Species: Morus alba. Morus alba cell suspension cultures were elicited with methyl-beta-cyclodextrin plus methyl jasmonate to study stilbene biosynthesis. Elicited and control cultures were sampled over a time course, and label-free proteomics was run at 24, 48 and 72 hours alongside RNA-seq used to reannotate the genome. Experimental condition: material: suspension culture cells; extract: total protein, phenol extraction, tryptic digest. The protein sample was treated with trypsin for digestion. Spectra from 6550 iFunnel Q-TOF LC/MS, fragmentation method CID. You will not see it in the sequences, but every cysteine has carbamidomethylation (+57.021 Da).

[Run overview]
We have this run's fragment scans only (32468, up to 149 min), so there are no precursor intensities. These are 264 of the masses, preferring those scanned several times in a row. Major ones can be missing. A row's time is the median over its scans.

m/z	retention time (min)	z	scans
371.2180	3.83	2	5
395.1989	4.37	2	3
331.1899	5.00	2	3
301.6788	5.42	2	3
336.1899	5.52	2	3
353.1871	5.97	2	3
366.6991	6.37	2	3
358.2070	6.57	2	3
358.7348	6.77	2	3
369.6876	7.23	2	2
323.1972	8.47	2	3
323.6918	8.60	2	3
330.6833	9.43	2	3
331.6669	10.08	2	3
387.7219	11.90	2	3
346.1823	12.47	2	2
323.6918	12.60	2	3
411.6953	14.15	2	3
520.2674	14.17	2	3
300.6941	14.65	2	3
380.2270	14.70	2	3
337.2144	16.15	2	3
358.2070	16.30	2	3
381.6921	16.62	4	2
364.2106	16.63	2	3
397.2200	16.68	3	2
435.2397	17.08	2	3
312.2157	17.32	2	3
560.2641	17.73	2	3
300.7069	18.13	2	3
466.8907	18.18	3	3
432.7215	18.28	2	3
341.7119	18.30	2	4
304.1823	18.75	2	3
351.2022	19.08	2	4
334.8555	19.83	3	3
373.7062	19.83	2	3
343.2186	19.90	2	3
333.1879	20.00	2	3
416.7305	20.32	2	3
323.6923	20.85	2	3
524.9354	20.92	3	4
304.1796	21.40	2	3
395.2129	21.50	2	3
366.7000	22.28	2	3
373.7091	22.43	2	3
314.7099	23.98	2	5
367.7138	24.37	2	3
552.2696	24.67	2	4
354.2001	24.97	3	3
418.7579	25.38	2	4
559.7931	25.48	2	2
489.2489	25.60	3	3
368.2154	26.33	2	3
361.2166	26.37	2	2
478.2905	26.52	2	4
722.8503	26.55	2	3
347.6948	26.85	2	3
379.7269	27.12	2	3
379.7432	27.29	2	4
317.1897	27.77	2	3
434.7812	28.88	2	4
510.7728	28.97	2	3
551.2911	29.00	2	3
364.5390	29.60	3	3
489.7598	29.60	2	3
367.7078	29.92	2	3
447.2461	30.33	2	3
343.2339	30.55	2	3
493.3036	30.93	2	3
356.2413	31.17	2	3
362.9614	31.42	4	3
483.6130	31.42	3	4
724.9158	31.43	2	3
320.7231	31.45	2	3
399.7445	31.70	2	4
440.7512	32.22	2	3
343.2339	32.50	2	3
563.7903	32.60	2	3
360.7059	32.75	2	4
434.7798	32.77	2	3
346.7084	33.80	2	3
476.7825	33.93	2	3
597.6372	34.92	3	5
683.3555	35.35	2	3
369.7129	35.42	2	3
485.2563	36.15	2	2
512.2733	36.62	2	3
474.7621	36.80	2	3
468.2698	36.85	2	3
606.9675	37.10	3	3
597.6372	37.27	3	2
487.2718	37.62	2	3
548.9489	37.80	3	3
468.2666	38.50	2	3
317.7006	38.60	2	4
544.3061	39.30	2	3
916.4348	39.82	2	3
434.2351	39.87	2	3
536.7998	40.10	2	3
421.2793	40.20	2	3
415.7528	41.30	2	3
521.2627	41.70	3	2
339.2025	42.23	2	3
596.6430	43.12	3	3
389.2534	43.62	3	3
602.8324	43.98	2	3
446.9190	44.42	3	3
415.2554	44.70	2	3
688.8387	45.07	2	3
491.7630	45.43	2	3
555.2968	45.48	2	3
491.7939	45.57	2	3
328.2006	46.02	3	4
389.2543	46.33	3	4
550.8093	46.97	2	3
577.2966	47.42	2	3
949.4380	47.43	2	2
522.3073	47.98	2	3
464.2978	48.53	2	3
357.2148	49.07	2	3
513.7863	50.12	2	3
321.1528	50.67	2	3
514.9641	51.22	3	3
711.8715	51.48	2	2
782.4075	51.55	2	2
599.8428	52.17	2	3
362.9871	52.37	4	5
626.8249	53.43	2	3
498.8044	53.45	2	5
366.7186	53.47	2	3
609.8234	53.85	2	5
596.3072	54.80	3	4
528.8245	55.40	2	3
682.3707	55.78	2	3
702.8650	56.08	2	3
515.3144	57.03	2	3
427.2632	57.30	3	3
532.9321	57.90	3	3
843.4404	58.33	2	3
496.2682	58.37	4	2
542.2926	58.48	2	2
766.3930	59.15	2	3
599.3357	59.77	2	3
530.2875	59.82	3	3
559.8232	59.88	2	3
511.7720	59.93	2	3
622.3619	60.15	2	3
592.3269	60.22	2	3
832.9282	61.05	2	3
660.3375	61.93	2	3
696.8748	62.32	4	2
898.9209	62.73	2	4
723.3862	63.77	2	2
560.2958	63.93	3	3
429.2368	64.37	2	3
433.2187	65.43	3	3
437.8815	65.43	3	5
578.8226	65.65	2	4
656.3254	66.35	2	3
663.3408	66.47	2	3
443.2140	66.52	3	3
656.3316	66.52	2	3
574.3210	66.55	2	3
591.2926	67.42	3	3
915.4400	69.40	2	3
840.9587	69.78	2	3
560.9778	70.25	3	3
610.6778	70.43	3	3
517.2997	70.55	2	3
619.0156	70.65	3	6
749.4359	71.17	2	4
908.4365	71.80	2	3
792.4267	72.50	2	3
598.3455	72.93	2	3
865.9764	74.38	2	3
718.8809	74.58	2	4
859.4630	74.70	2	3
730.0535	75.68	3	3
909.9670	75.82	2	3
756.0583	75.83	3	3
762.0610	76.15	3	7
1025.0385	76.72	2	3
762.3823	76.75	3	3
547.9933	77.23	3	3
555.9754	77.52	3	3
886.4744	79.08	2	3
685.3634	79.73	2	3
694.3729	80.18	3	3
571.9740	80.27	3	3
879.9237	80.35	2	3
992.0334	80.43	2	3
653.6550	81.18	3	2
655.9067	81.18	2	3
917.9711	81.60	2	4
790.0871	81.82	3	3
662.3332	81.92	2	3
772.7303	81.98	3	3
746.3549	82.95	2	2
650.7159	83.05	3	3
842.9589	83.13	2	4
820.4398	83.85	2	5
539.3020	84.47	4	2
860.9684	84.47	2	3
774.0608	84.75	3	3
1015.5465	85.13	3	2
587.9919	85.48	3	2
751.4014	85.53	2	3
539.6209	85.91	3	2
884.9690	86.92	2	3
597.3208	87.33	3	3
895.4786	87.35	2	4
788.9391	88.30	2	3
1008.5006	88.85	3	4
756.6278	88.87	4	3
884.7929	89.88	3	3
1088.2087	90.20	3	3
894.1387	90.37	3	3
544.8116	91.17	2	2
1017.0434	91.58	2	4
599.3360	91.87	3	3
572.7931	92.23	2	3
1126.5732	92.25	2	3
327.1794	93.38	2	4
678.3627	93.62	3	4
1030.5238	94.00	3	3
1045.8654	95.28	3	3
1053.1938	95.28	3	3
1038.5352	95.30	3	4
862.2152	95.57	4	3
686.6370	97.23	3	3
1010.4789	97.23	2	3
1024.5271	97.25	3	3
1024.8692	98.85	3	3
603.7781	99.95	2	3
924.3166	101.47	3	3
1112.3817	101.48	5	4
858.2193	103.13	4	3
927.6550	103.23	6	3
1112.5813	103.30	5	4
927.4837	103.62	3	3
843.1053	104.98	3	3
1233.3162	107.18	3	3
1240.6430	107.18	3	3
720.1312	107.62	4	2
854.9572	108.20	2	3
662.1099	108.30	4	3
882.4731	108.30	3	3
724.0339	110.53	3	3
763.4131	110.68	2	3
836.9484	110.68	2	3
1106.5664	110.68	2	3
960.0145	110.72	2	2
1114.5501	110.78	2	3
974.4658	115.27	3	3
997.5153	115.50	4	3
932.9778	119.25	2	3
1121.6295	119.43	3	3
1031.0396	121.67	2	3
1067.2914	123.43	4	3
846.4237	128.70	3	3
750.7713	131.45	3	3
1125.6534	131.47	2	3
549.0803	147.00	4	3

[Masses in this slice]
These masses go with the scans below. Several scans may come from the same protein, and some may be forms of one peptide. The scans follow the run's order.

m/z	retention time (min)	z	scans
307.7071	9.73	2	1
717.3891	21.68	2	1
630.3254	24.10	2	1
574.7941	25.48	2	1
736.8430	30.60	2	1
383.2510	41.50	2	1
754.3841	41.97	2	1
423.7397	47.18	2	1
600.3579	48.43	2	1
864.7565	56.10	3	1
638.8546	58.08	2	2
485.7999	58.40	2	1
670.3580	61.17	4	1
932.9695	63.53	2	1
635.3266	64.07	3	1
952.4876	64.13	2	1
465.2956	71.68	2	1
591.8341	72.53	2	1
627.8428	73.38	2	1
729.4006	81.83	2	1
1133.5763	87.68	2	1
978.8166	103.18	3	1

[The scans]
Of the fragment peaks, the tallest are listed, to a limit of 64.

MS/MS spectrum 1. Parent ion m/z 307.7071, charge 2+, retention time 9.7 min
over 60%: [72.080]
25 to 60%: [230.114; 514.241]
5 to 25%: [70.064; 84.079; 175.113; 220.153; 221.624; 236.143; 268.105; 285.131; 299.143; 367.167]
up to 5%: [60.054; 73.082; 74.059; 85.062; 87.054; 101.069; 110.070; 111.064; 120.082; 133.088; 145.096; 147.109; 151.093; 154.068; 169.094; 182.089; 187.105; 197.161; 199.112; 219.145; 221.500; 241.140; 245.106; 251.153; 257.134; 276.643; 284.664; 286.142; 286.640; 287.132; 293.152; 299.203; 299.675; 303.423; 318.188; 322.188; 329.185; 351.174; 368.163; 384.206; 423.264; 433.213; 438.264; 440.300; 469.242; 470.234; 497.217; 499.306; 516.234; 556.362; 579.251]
Ions assigned: nothing assigned
Top candidate: no reliable match

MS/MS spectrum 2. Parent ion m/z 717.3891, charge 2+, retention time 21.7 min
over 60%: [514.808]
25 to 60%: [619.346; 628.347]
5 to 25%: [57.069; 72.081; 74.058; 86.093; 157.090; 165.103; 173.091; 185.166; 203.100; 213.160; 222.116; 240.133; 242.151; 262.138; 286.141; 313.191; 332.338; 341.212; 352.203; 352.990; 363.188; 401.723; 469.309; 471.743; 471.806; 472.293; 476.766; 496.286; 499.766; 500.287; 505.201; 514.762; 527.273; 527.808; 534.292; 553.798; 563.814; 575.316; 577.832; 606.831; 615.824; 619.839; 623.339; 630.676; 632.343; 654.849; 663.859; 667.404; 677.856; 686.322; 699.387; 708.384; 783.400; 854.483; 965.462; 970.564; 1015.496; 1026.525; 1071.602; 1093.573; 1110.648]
Ions assigned: 262.138 y3+, 363.188 y4+, 965.462 y10+, 1093.573 y11+, 213.160 b2+, 341.212 b3+, 469.309 b4+, 667.404 b6+, 970.564 b9+, 1071.602 b10+, 476.766 b9-H2O++, 577.832 b11-H2O++, 628.347 b12-H2O++, 663.859 b13-H2O++, 185.166 a2+, 708.384 p-H2O++, 72.081 imm. V, 74.058 imm. T, 86.093 imm. L/I
Top candidate: VIQKPTTTTTTTAA (probable)
Protein: Ribulose bisphosphate carboxylase small subunit, chloroplastic (RBCS, W9R3P1, Morus notabilis)

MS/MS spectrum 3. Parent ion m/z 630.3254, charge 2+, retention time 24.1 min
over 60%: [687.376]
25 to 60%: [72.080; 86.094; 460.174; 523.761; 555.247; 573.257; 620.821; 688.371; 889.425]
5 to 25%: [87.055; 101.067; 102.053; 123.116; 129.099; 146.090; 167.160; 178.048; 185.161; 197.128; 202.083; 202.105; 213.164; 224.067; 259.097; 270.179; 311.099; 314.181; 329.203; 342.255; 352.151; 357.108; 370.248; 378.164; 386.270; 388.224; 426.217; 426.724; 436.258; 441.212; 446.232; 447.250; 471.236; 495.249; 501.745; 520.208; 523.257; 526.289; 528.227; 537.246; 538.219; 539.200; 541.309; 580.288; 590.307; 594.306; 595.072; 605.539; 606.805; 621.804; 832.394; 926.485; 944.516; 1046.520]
Ions assigned: 687.376 y6+, 944.516 y9+, 202.083 b2+, 460.174 b5+, 573.257 b6+, 555.247 b6-H2O+, 87.055 a1+, 621.804 p-NH3++, 86.094 imm. L/I
Top candidate: NSNGSIPTSNIR (probable)
Protein: Succinate dehydrogenase [ubiquinone] flavoprotein subunit, mitochondrial (L484_026826, W9SD93, Morus notabilis)

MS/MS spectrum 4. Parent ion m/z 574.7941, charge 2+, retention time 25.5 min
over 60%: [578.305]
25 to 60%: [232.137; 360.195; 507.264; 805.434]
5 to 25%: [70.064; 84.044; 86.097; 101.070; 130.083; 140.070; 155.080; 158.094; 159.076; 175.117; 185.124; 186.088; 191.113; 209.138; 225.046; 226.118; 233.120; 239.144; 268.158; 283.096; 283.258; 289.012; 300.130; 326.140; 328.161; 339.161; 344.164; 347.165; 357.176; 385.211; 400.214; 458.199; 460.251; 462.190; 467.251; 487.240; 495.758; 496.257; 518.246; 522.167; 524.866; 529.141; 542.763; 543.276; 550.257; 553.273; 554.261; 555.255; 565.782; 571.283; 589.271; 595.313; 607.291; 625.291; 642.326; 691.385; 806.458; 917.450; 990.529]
Ions assigned: 175.117 y1+, 232.137 y2+, 360.195 y3+, 507.264 y4+, 578.305 y5+, 691.385 y6+, 805.434 y7+, 467.251 y8++, 990.529 y9+, 495.758 y9++, 159.076 b2+, 458.199 b5+, 571.283 b6+, 642.326 b7+, 917.450 b9+, 158.094 y1-NH3+, 487.240 y9-NH3++, 326.140 b4-H2O+, 553.273 b6-H2O+, 554.261 b6-NH3+, 625.291 b7-NH3+, 565.782 p-H2O++, 186.088 int(GQ), 300.130 int(GQN), 84.044 imm. Q-NH3, 86.097 imm. L/I, 101.070 imm. Q
Top candidate: SAGQNIAFQGR (confident)
Protein: aspartate-semialdehyde dehydrogenase (L484_005522, W9R0S2, Morus notabilis)

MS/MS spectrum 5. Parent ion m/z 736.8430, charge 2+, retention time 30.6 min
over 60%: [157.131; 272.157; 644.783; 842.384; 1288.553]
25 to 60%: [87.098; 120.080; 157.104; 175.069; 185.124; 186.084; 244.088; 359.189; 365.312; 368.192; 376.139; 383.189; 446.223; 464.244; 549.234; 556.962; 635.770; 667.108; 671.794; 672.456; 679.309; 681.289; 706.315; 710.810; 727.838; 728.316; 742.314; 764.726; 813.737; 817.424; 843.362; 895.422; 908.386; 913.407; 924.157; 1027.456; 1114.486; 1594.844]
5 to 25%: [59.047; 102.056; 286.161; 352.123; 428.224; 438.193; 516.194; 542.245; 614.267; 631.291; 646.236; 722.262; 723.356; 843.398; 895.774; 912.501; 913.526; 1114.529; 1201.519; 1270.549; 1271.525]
Ions assigned: 679.309 y5+, 842.384 y6+, 913.407 y7+, 1027.456 y8+, 1114.486 y9+, 1201.519 y10+, 1288.553 y11+, 644.783 y11++, 272.157 b3+, 359.189 b4+, 446.223 b5+, 895.422 y7-H2O+, 549.234 y9-NH3++, 1270.549 y11-H2O+, 1271.525 y11-NH3+, 635.770 y11-H2O++, 614.267 b7-NH3+, 157.131 a2+, 727.838 p-H2O++, 728.316 p-NH3++, 175.069 int(SS), 120.080 imm. F
Top candidate: AISSSNAYNDQFR (confident)
Protein: Uncharacterized protein (L484_001779, W9QU78, Morus notabilis)

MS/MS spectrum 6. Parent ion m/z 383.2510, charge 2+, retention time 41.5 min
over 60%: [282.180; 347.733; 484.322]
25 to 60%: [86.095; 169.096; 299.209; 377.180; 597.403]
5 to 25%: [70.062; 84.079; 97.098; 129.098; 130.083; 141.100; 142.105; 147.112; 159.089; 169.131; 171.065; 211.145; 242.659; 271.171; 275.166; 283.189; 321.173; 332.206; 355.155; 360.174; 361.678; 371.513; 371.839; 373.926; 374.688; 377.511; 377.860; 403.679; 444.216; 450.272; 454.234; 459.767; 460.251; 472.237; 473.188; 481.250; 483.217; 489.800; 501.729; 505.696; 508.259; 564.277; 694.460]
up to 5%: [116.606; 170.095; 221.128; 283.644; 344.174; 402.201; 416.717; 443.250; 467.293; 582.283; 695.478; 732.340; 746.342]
Ions assigned: 484.322 y4+, 597.403 y5+, 299.209 y5++, 694.460 y6+, 347.733 y6++, 169.096 b2+, 282.180 b3+, 467.293 y4-NH3+, 141.100 a2+, 211.145 int(PL), 86.095 imm. L/I
Top candidate: APLPVIR (possible); else PALPVLR (unlikely)
The fragments do not clearly separate these candidates.
Protein: UBX domain-containing protein (L484_010010, W9QQQ1, Morus notabilis), if the peptide is right

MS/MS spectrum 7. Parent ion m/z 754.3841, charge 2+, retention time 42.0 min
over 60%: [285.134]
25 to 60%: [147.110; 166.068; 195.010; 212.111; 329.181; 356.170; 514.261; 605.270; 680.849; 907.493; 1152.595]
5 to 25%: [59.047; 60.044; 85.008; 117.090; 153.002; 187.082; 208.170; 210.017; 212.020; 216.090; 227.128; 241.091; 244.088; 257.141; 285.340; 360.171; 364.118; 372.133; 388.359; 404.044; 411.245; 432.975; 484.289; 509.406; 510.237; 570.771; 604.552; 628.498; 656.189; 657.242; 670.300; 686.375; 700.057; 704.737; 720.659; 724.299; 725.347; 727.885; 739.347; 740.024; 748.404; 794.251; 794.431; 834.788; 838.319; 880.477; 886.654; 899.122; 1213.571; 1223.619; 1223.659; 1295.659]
Ions assigned: 907.493 y9+, 1152.595 y12+, 680.849 y14++, 285.134 b2+, 356.170 b3+, 257.141 a2+, 60.044 imm. S
Top candidate: FHAGSTILATGGYGR (probable)
Protein: Succinate dehydrogenase [ubiquinone] flavoprotein subunit, mitochondrial (L484_026826, W9SD93, Morus notabilis)

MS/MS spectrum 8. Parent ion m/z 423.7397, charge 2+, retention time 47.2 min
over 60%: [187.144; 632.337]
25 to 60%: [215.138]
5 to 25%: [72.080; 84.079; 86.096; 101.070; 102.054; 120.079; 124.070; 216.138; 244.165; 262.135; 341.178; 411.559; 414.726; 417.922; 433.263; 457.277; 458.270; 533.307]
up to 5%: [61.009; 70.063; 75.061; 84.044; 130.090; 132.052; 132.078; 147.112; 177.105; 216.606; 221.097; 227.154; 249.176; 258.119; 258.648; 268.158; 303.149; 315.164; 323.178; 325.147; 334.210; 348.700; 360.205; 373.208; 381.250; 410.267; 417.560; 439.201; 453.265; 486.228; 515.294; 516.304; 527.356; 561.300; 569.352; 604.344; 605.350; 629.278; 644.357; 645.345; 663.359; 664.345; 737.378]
Ions assigned: 147.112 y1+, 262.135 y2+, 561.300 y4+, 632.337 y5+, 215.138 b2+, 187.144 a2+, 86.096 imm. L/I
Top candidate: TIAWLDK (likely)
Protein: Succinate dehydrogenase [ubiquinone] flavoprotein subunit, mitochondrial (L484_026826, W9SD93, Morus notabilis), if the peptide is right

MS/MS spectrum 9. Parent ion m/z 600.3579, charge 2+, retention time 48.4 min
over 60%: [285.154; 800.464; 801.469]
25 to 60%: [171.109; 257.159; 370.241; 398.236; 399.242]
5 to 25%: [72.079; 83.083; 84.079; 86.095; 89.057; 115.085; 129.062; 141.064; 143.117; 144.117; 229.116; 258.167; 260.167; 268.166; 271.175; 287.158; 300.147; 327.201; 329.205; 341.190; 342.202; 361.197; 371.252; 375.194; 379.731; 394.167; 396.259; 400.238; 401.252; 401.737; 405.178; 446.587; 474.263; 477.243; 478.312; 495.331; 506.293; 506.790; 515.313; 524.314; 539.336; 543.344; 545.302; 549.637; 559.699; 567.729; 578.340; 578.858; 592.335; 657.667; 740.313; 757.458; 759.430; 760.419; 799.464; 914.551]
Ions assigned: 375.194 y3+, 474.263 y4+, 545.302 y5+, 759.430 y7+, 515.313 y9++, 171.109 b2+, 506.293 y9-H2O++, 506.790 y9-NH3++, 524.314 b5-H2O+, 143.117 a2+, 72.079 imm. V, 86.095 imm. L/I
Top candidate: GIVK[Carbamyl]TLAVEAR (possible)
Protein: Beta-galactosidase (L484_008787, W9SXA5, Morus notabilis), if the peptide is right

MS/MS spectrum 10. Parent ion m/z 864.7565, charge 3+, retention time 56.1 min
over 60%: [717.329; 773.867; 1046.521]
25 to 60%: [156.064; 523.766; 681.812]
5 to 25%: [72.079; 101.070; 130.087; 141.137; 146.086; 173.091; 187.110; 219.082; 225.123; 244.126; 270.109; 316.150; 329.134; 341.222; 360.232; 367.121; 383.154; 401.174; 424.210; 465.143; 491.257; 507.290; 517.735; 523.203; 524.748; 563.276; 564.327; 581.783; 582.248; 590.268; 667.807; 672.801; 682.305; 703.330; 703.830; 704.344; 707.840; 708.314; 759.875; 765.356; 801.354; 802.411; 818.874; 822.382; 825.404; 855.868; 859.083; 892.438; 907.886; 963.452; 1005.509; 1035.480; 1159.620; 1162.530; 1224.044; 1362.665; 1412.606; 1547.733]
Ions assigned: nothing assigned
Top candidate: unknown

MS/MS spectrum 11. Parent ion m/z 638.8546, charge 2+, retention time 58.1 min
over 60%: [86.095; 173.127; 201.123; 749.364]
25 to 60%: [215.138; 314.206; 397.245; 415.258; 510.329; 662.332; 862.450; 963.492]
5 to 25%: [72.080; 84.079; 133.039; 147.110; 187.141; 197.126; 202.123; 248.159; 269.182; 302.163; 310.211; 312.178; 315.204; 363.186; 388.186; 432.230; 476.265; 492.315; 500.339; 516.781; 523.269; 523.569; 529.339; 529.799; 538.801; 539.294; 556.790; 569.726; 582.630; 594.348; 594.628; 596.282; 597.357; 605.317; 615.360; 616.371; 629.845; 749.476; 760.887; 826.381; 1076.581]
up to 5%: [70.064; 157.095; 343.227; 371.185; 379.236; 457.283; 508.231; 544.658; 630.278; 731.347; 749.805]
Ions assigned: 147.110 y1+, 248.159 y2+, 363.186 y3+, 476.265 y4+, 605.317 y5+, 662.332 y6+, 749.364 y7+, 862.450 y8+, 963.492 y9+, 1076.581 y10+, 538.801 y10++, 201.123 b2+, 314.206 b3+, 415.258 b4+, 615.360 b6+, 731.347 y7-H2O+, 529.799 y10-H2O++, 397.245 b4-H2O+, 510.329 b5-H2O+, 597.357 b6-H2O+, 173.127 a2+, 629.845 p-H2O++, 197.126 int(LT-H2O), 215.138 int(LT), 84.079 imm. K-NH3, 86.095 imm. L/I
Top candidate: SLLTISGEIDTK (confident)
Protein: Mitochondrial outer membrane protein porin 2 (L484_009397, W9RIY9, Morus notabilis)

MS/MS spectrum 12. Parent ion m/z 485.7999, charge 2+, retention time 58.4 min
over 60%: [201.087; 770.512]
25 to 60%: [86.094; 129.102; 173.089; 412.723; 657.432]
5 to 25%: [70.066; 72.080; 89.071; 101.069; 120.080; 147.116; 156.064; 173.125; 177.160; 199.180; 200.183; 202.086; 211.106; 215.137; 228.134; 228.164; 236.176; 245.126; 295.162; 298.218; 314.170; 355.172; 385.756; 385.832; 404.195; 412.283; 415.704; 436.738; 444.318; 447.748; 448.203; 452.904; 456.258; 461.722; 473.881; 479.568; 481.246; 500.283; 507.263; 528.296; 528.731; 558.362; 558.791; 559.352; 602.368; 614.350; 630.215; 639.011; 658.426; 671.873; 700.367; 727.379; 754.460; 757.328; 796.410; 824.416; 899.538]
Ions assigned: 444.318 y4+, 558.362 y5+, 657.432 y6+, 770.512 y7+, 385.756 y7++, 201.087 b2+, 314.170 b3+, 129.102 y1-H2O+, 173.089 a2+, 72.080 imm. V, 86.094 imm. L/I
Top candidate: AELVNLLAK (confident)
Protein: ATP-dependent Clp protease proteolytic subunit (L484_024051, W9RPN0, Morus notabilis)

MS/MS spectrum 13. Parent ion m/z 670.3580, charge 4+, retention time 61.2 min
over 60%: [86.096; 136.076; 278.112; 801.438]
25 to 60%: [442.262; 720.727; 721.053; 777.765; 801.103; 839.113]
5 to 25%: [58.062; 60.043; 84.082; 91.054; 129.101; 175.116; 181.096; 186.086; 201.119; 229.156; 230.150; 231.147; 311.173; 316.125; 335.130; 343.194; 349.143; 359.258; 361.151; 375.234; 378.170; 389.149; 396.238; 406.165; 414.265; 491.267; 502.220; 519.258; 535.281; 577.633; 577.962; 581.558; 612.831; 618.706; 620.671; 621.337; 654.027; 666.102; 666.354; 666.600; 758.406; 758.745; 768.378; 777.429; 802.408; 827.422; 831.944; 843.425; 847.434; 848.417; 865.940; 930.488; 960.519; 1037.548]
Ions assigned: 175.116 y1+, 375.234 y3+, 847.434 y8+, 960.519 y9+, 396.238 y11+++, 865.940 y17++, 577.633 y17+++, 720.727 y21+++, 758.406 y22+++, 777.429 y23+++, 801.103 y24+++, 839.113 y25+++, 278.112 b2+, 406.165 b4+, 519.258 b5+, 389.149 b4-NH3+, 502.220 b5-NH3+, 930.488 b9-H2O+, 666.102 p-NH3++++, 186.086 int(NA), 60.043 imm. S, 84.082 imm. K-NH3, 86.096 imm. L/I, 136.076 imm. Y, 666.354 p-NH3++++ iso1, 666.600 p-NH3++++ iso2, 758.745 y22+++ iso1, 777.765 y23+++ iso1, 801.438 y24+++ iso1
Top candidate: YNAGISVTK[Methyl]PDSSASIILGDKGDSIR (unlikely); else YNAGISVTKPD[Methyl]SSASIILGDKGDSIR (unlikely)
The peaks do not settle the modification site.
Protein: Mitochondrial outer membrane protein porin 2 (L484_009397, W9RIY9, Morus notabilis), if the peptide is right

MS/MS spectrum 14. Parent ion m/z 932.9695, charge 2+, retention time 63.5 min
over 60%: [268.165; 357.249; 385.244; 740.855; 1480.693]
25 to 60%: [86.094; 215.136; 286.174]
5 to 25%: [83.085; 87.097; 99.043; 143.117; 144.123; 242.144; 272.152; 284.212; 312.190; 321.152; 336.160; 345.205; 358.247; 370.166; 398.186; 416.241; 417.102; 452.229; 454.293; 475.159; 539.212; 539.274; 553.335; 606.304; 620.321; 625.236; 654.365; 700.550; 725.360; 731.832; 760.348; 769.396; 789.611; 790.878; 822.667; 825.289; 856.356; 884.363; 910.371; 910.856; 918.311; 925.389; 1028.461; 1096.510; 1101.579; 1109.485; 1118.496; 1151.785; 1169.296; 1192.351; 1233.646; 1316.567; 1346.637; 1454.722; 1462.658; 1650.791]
Ions assigned: 539.274 y5+, 725.360 y6+, 1096.510 y9+, 1480.693 y13+, 740.855 y13++, 1650.791 y15+, 215.136 b2+, 286.174 b3+, 385.244 b4+, 553.335 b6+, 769.396 b8+, 1454.722 b14+, 1462.658 y13-H2O+, 731.832 y13-H2O++, 268.165 b3-H2O+, 357.249 a4+, 86.094 imm. L/I, 87.097 imm. L/I iso1
Top candidate: ITAVPATDEEIWGATYK (confident)
Protein: DUF3700 domain-containing protein (L484_007352, W9QVD1, Morus notabilis)

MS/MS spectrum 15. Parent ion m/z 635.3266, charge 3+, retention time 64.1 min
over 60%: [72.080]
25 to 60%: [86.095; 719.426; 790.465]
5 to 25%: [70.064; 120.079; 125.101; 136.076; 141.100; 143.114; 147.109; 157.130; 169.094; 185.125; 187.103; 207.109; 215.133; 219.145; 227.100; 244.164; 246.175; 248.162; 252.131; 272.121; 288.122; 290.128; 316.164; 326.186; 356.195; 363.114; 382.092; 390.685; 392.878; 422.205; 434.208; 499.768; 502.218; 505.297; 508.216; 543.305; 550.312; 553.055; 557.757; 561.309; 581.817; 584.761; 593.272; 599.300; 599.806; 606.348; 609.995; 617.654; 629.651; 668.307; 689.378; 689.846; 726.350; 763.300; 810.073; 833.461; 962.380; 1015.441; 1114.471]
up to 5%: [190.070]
Ions assigned: 505.297 y5+, 606.348 y6+, 719.426 y7+, 790.465 y8+, 1015.441 b10+, 316.164 b3-H2O+, 207.109 a2+, 629.651 p-NH3+++, 72.080 imm. V, 86.095 imm. L/I, 120.079 imm. F, 136.076 imm. Y
Top candidate: FSVSTYSDAGVALTSTAVK (probable)
Protein: Mitochondrial outer membrane protein porin 2 (L484_009397, W9RIY9, Morus notabilis)

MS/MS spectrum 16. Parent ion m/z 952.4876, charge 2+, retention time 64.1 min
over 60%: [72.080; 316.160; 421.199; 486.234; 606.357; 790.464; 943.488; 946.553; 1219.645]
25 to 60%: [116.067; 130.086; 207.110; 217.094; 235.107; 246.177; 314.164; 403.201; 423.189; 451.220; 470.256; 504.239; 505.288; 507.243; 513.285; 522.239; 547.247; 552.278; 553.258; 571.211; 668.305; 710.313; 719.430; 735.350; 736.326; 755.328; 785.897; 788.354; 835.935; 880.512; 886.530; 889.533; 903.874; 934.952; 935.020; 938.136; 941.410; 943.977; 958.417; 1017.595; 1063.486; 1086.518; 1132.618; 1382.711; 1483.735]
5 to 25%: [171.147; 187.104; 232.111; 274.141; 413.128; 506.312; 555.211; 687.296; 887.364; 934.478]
Same neutral mass as scan 15, at another charge and at about the same time. The peaks in common include that scan's y5+, y6+, y7+ and y8+.
Ions assigned: 246.177 y2+, 505.288 y5+, 606.357 y6+, 719.430 y7+, 790.464 y8+, 889.533 y9+, 946.553 y10+, 1017.595 y11+, 1132.618 y12+, 1219.645 y13+, 1382.711 y14+, 1483.735 y15+, 785.897 y16++, 235.107 b2+, 887.364 b8+, 958.417 b9+, 130.086 y1-NH3+, 217.094 b2-H2O+, 316.160 b3-H2O+, 403.201 b4-H2O+, 504.239 b5-H2O+, 207.110 a2+, 943.488 p-H2O++, 943.977 p-NH3++, 274.141 int(SVS), 451.220 int(VSTY), 72.080 imm. V
Top candidate: FSVSTYSDAGVALTSTAVK (confident)
Protein: Mitochondrial outer membrane protein porin 2 (L484_009397, W9RIY9, Morus notabilis)

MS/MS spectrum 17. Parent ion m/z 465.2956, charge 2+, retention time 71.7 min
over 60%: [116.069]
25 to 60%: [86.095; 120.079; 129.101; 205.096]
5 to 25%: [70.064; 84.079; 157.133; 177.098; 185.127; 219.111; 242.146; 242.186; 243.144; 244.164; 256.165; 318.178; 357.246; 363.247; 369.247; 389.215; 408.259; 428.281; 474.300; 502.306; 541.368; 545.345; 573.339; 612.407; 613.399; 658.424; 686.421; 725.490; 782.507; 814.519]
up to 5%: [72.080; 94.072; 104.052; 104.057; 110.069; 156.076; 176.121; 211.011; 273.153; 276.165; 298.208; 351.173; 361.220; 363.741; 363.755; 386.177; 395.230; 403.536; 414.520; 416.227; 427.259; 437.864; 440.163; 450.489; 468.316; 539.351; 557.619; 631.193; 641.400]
Ions assigned: 116.069 y1+, 244.164 y2+, 357.246 y3+, 428.281 y4+, 541.368 y5+, 612.407 y6+, 725.490 y7+, 363.247 y7++, 782.507 y8+, 205.096 b2+, 318.178 b3+, 389.215 b4+, 502.306 b5+, 573.339 b6+, 686.421 b7+, 814.519 b8+, 177.098 a2+, 361.220 a4+, 545.345 a6+, 658.424 a7+, 157.133 int(LA-CO), 185.127 int(LA), 242.186 int(LK), 256.165 int(AIA), 369.247 int(LAIA), 70.064 imm. P, 84.079 imm. K-NH3, 86.095 imm. L/I, 120.079 imm. F
Top candidate: FGLAIALKP (confident)
Protein: Mitochondrial outer membrane protein porin 2 (L484_009397, W9RIY9, Morus notabilis)

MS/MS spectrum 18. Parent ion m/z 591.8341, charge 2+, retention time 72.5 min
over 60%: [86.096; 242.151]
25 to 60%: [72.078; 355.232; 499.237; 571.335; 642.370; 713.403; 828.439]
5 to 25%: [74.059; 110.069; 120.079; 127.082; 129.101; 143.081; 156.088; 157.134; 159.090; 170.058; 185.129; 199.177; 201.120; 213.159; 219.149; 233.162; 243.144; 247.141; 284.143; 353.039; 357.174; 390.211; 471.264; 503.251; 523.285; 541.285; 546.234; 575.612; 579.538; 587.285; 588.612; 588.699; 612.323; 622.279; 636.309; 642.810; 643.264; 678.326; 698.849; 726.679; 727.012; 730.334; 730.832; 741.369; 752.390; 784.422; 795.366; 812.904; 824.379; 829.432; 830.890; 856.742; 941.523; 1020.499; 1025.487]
Ions assigned: 571.335 y4+, 642.370 y5+, 713.403 y6+, 828.439 y7+, 941.523 y8+, 471.264 y8++, 242.151 b3+, 355.232 b4+, 612.323 b7+, 523.285 b6-H2O+, 86.096 imm. L/I, 159.090 imm. W
Top candidate: AGLIDAAPWIR (confident)
Protein: Nucleobase-ascorbate transporter 6 (L484_004940, W9SWN2, Morus notabilis)

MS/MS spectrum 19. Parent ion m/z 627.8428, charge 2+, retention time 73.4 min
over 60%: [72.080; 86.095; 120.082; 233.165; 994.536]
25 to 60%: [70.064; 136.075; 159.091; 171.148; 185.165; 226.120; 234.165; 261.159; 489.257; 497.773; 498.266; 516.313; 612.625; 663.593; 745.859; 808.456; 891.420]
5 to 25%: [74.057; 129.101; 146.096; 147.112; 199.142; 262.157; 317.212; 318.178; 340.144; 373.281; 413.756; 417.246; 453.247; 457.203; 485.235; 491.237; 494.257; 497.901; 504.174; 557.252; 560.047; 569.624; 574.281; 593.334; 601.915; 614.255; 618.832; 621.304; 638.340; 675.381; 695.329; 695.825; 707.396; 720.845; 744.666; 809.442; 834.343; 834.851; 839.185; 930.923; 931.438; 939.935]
Ions assigned: 147.112 y1+, 707.396 y6+, 808.456 y7+, 994.536 y8+, 497.773 y8++, 261.159 b2+, 129.101 y1-H2O+, 489.257 y8-NH3++, 233.165 a2+, 618.832 p-H2O++, 72.080 imm. V, 86.095 imm. L/I, 120.082 imm. F, 136.075 imm. Y, 159.091 imm. W
Top candidate: FLWTYQVGLK (probable)
Protein: Beta-galactosidase (L484_008787, W9SXA5, Morus notabilis)

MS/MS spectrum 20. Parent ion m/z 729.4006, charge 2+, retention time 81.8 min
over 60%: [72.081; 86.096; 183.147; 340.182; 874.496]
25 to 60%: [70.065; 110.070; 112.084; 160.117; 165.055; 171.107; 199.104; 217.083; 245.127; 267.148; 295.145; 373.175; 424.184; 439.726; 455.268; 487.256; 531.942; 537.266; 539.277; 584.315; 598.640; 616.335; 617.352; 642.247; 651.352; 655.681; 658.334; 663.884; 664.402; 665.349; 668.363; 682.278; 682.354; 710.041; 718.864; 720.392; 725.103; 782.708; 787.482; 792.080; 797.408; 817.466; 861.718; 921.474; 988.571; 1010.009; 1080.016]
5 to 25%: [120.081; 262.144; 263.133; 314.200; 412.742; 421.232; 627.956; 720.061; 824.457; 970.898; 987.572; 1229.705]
Ions assigned: 617.352 y5+, 817.466 y7+, 874.496 y8+, 987.572 y9+, 1229.705 y11+, 663.884 y12++, 584.315 b5+, 487.256 y4-NH3+, 720.392 p-H2O++, 70.065 imm. P, 72.081 imm. V, 86.096 imm. L/I
Top candidate: MPLELGTVLSIER (probable)
Protein: Protein HGH1 homolog (L484_006521, W9QMW3, Morus notabilis)

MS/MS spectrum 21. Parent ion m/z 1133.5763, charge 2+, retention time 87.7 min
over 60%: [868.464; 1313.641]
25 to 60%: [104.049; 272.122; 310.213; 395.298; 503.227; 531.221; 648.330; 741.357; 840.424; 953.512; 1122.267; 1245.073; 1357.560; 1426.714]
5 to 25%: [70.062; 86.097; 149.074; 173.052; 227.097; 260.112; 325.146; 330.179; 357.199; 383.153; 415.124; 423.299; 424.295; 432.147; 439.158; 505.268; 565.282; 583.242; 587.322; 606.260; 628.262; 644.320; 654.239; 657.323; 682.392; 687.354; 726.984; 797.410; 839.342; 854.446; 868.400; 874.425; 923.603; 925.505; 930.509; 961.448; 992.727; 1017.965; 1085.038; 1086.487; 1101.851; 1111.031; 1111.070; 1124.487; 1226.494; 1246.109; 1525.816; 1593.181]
Ions assigned: 648.330 y6+, 874.425 y8+, 1313.641 y12+, 657.323 y12++, 1426.714 y13+, 1525.816 y14+, 868.464 y16++, 432.147 b4+, 531.221 b5+, 741.357 b7+, 840.424 b8+, 953.512 b9+, 415.124 b4-NH3+, 503.227 a5+, 272.122 int(DGV), 310.213 int(VPL), 70.062 imm. P, 86.097 imm. L/I
Top candidate: MQDGVPLVIPEVNPEAMEGIK (probable)
Protein: aspartate-semialdehyde dehydrogenase (L484_005522, W9R0S2, Morus notabilis)

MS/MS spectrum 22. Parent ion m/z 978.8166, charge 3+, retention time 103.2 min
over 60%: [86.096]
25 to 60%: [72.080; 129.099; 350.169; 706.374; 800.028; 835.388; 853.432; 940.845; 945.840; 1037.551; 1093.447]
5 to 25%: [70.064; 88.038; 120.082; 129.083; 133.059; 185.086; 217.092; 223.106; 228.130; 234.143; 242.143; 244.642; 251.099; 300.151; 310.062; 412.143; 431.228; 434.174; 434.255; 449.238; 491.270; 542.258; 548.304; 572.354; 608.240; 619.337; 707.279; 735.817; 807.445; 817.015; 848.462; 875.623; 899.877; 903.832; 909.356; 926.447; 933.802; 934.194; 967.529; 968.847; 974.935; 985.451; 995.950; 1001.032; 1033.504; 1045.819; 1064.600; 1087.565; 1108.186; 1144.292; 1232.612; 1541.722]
Ions assigned: 234.143 y2+, 434.255 y4+, 491.270 y5+, 548.304 y6+, 619.337 y7+, 706.374 y8+, 853.432 y9+, 1037.551 y11+, 251.099 b2+, 350.169 b3+, 449.238 b4+, 431.228 b4-H2O+, 223.106 a2+, 300.151 int(DIA), 72.080 imm. V, 86.096 imm. L/I, 88.038 imm. D, 120.082 imm. F
Top candidate: SYVVEELTEDSFNGVDIALFSAGGSISK (probable)
Protein: aspartate-semialdehyde dehydrogenase (L484_005522, W9R0S2, Morus notabilis)

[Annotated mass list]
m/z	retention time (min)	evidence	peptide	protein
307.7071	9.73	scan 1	not assigned	-
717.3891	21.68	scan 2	VIQKPTTTTTTTAA	RBCS
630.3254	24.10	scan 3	NSNGSIPTSNIR	Succinate dehydrogenase [ubiquinone] flavoprotein subunit, mitochondrial (W9SD93)
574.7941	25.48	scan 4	SAGQNIAFQGR	aspartate-semialdehyde dehydrogenase (W9R0S2)
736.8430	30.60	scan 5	AISSSNAYNDQFR	Uncharacterized protein (W9QU78)
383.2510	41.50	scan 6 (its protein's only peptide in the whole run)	APLPVIR (only a guess)	UBX domain-containing protein (W9QQQ1), if the peptide is right (rests on one peptide)
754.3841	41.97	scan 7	FHAGSTILATGGYGR	Succinate dehydrogenase [ubiquinone] flavoprotein subunit, mitochondrial (W9SD93)
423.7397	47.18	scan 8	TIAWLDK (uncertain)	Succinate dehydrogenase [ubiquinone] flavoprotein subunit, mitochondrial (W9SD93), if the peptide is right
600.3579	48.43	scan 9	GIVK[Carbamyl]TLAVEAR (only a guess)	Beta-galactosidase (W9SXA5), if the peptide is right
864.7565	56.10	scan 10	not assigned	-
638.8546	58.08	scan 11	SLLTISGEIDTK	Mitochondrial outer membrane protein porin 2 (W9RIY9)
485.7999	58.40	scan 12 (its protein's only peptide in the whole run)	AELVNLLAK	ATP-dependent Clp protease proteolytic subunit (W9RPN0) (rests on one peptide)
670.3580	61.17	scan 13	YNAGISVTK[Methyl]PDSSASIILGDKGDSIR (only a guess)	Mitochondrial outer membrane protein porin 2 (W9RIY9), if the peptide is right
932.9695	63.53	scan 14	ITAVPATDEEIWGATYK	DUF3700 domain-containing protein (W9QVD1)
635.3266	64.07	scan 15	FSVSTYSDAGVALTSTAVK	Mitochondrial outer membrane protein porin 2 (W9RIY9)
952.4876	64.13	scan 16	FSVSTYSDAGVALTSTAVK	Mitochondrial outer membrane protein porin 2 (W9RIY9)
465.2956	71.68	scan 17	FGLAIALKP	Mitochondrial outer membrane protein porin 2 (W9RIY9)
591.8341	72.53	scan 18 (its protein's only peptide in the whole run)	AGLIDAAPWIR	Nucleobase-ascorbate transporter 6 (W9SWN2) (rests on one peptide)
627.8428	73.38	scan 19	FLWTYQVGLK	Beta-galactosidase (W9SXA5)
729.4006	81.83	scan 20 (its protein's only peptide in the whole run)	MPLELGTVLSIER	Protein HGH1 homolog (W9QMW3) (rests on one peptide)
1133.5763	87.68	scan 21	MQDGVPLVIPEVNPEAMEGIK	aspartate-semialdehyde dehydrogenase (W9R0S2)
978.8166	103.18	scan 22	SYVVEELTEDSFNGVDIALFSAGGSISK	aspartate-semialdehyde dehydrogenase (W9R0S2)

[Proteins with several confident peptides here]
- Scans 3 and 7: 2 peptides of Succinate dehydrogenase [ubiquinone] flavoprotein subunit, mitochondrial (L484_026826, W9SD93, Morus notabilis). These scans cover residues 242-256 and 484-495 of its 627 residues. Scan 8 may belong here too.
- Scans 4, 21 and 22: 3 peptides of aspartate-semialdehyde dehydrogenase (L484_005522, W9R0S2, Morus notabilis). These scans cover residues 77-115 and 137-157 of its 376 residues.
- Scans 11, 15, 16 and 17: 3 peptides of Mitochondrial outer membrane protein porin 2 (L484_009397, W9RIY9, Morus notabilis). These scans cover residues 29-47, 249-260 and 268-276 of its 276 residues. Scan 13 may belong here too.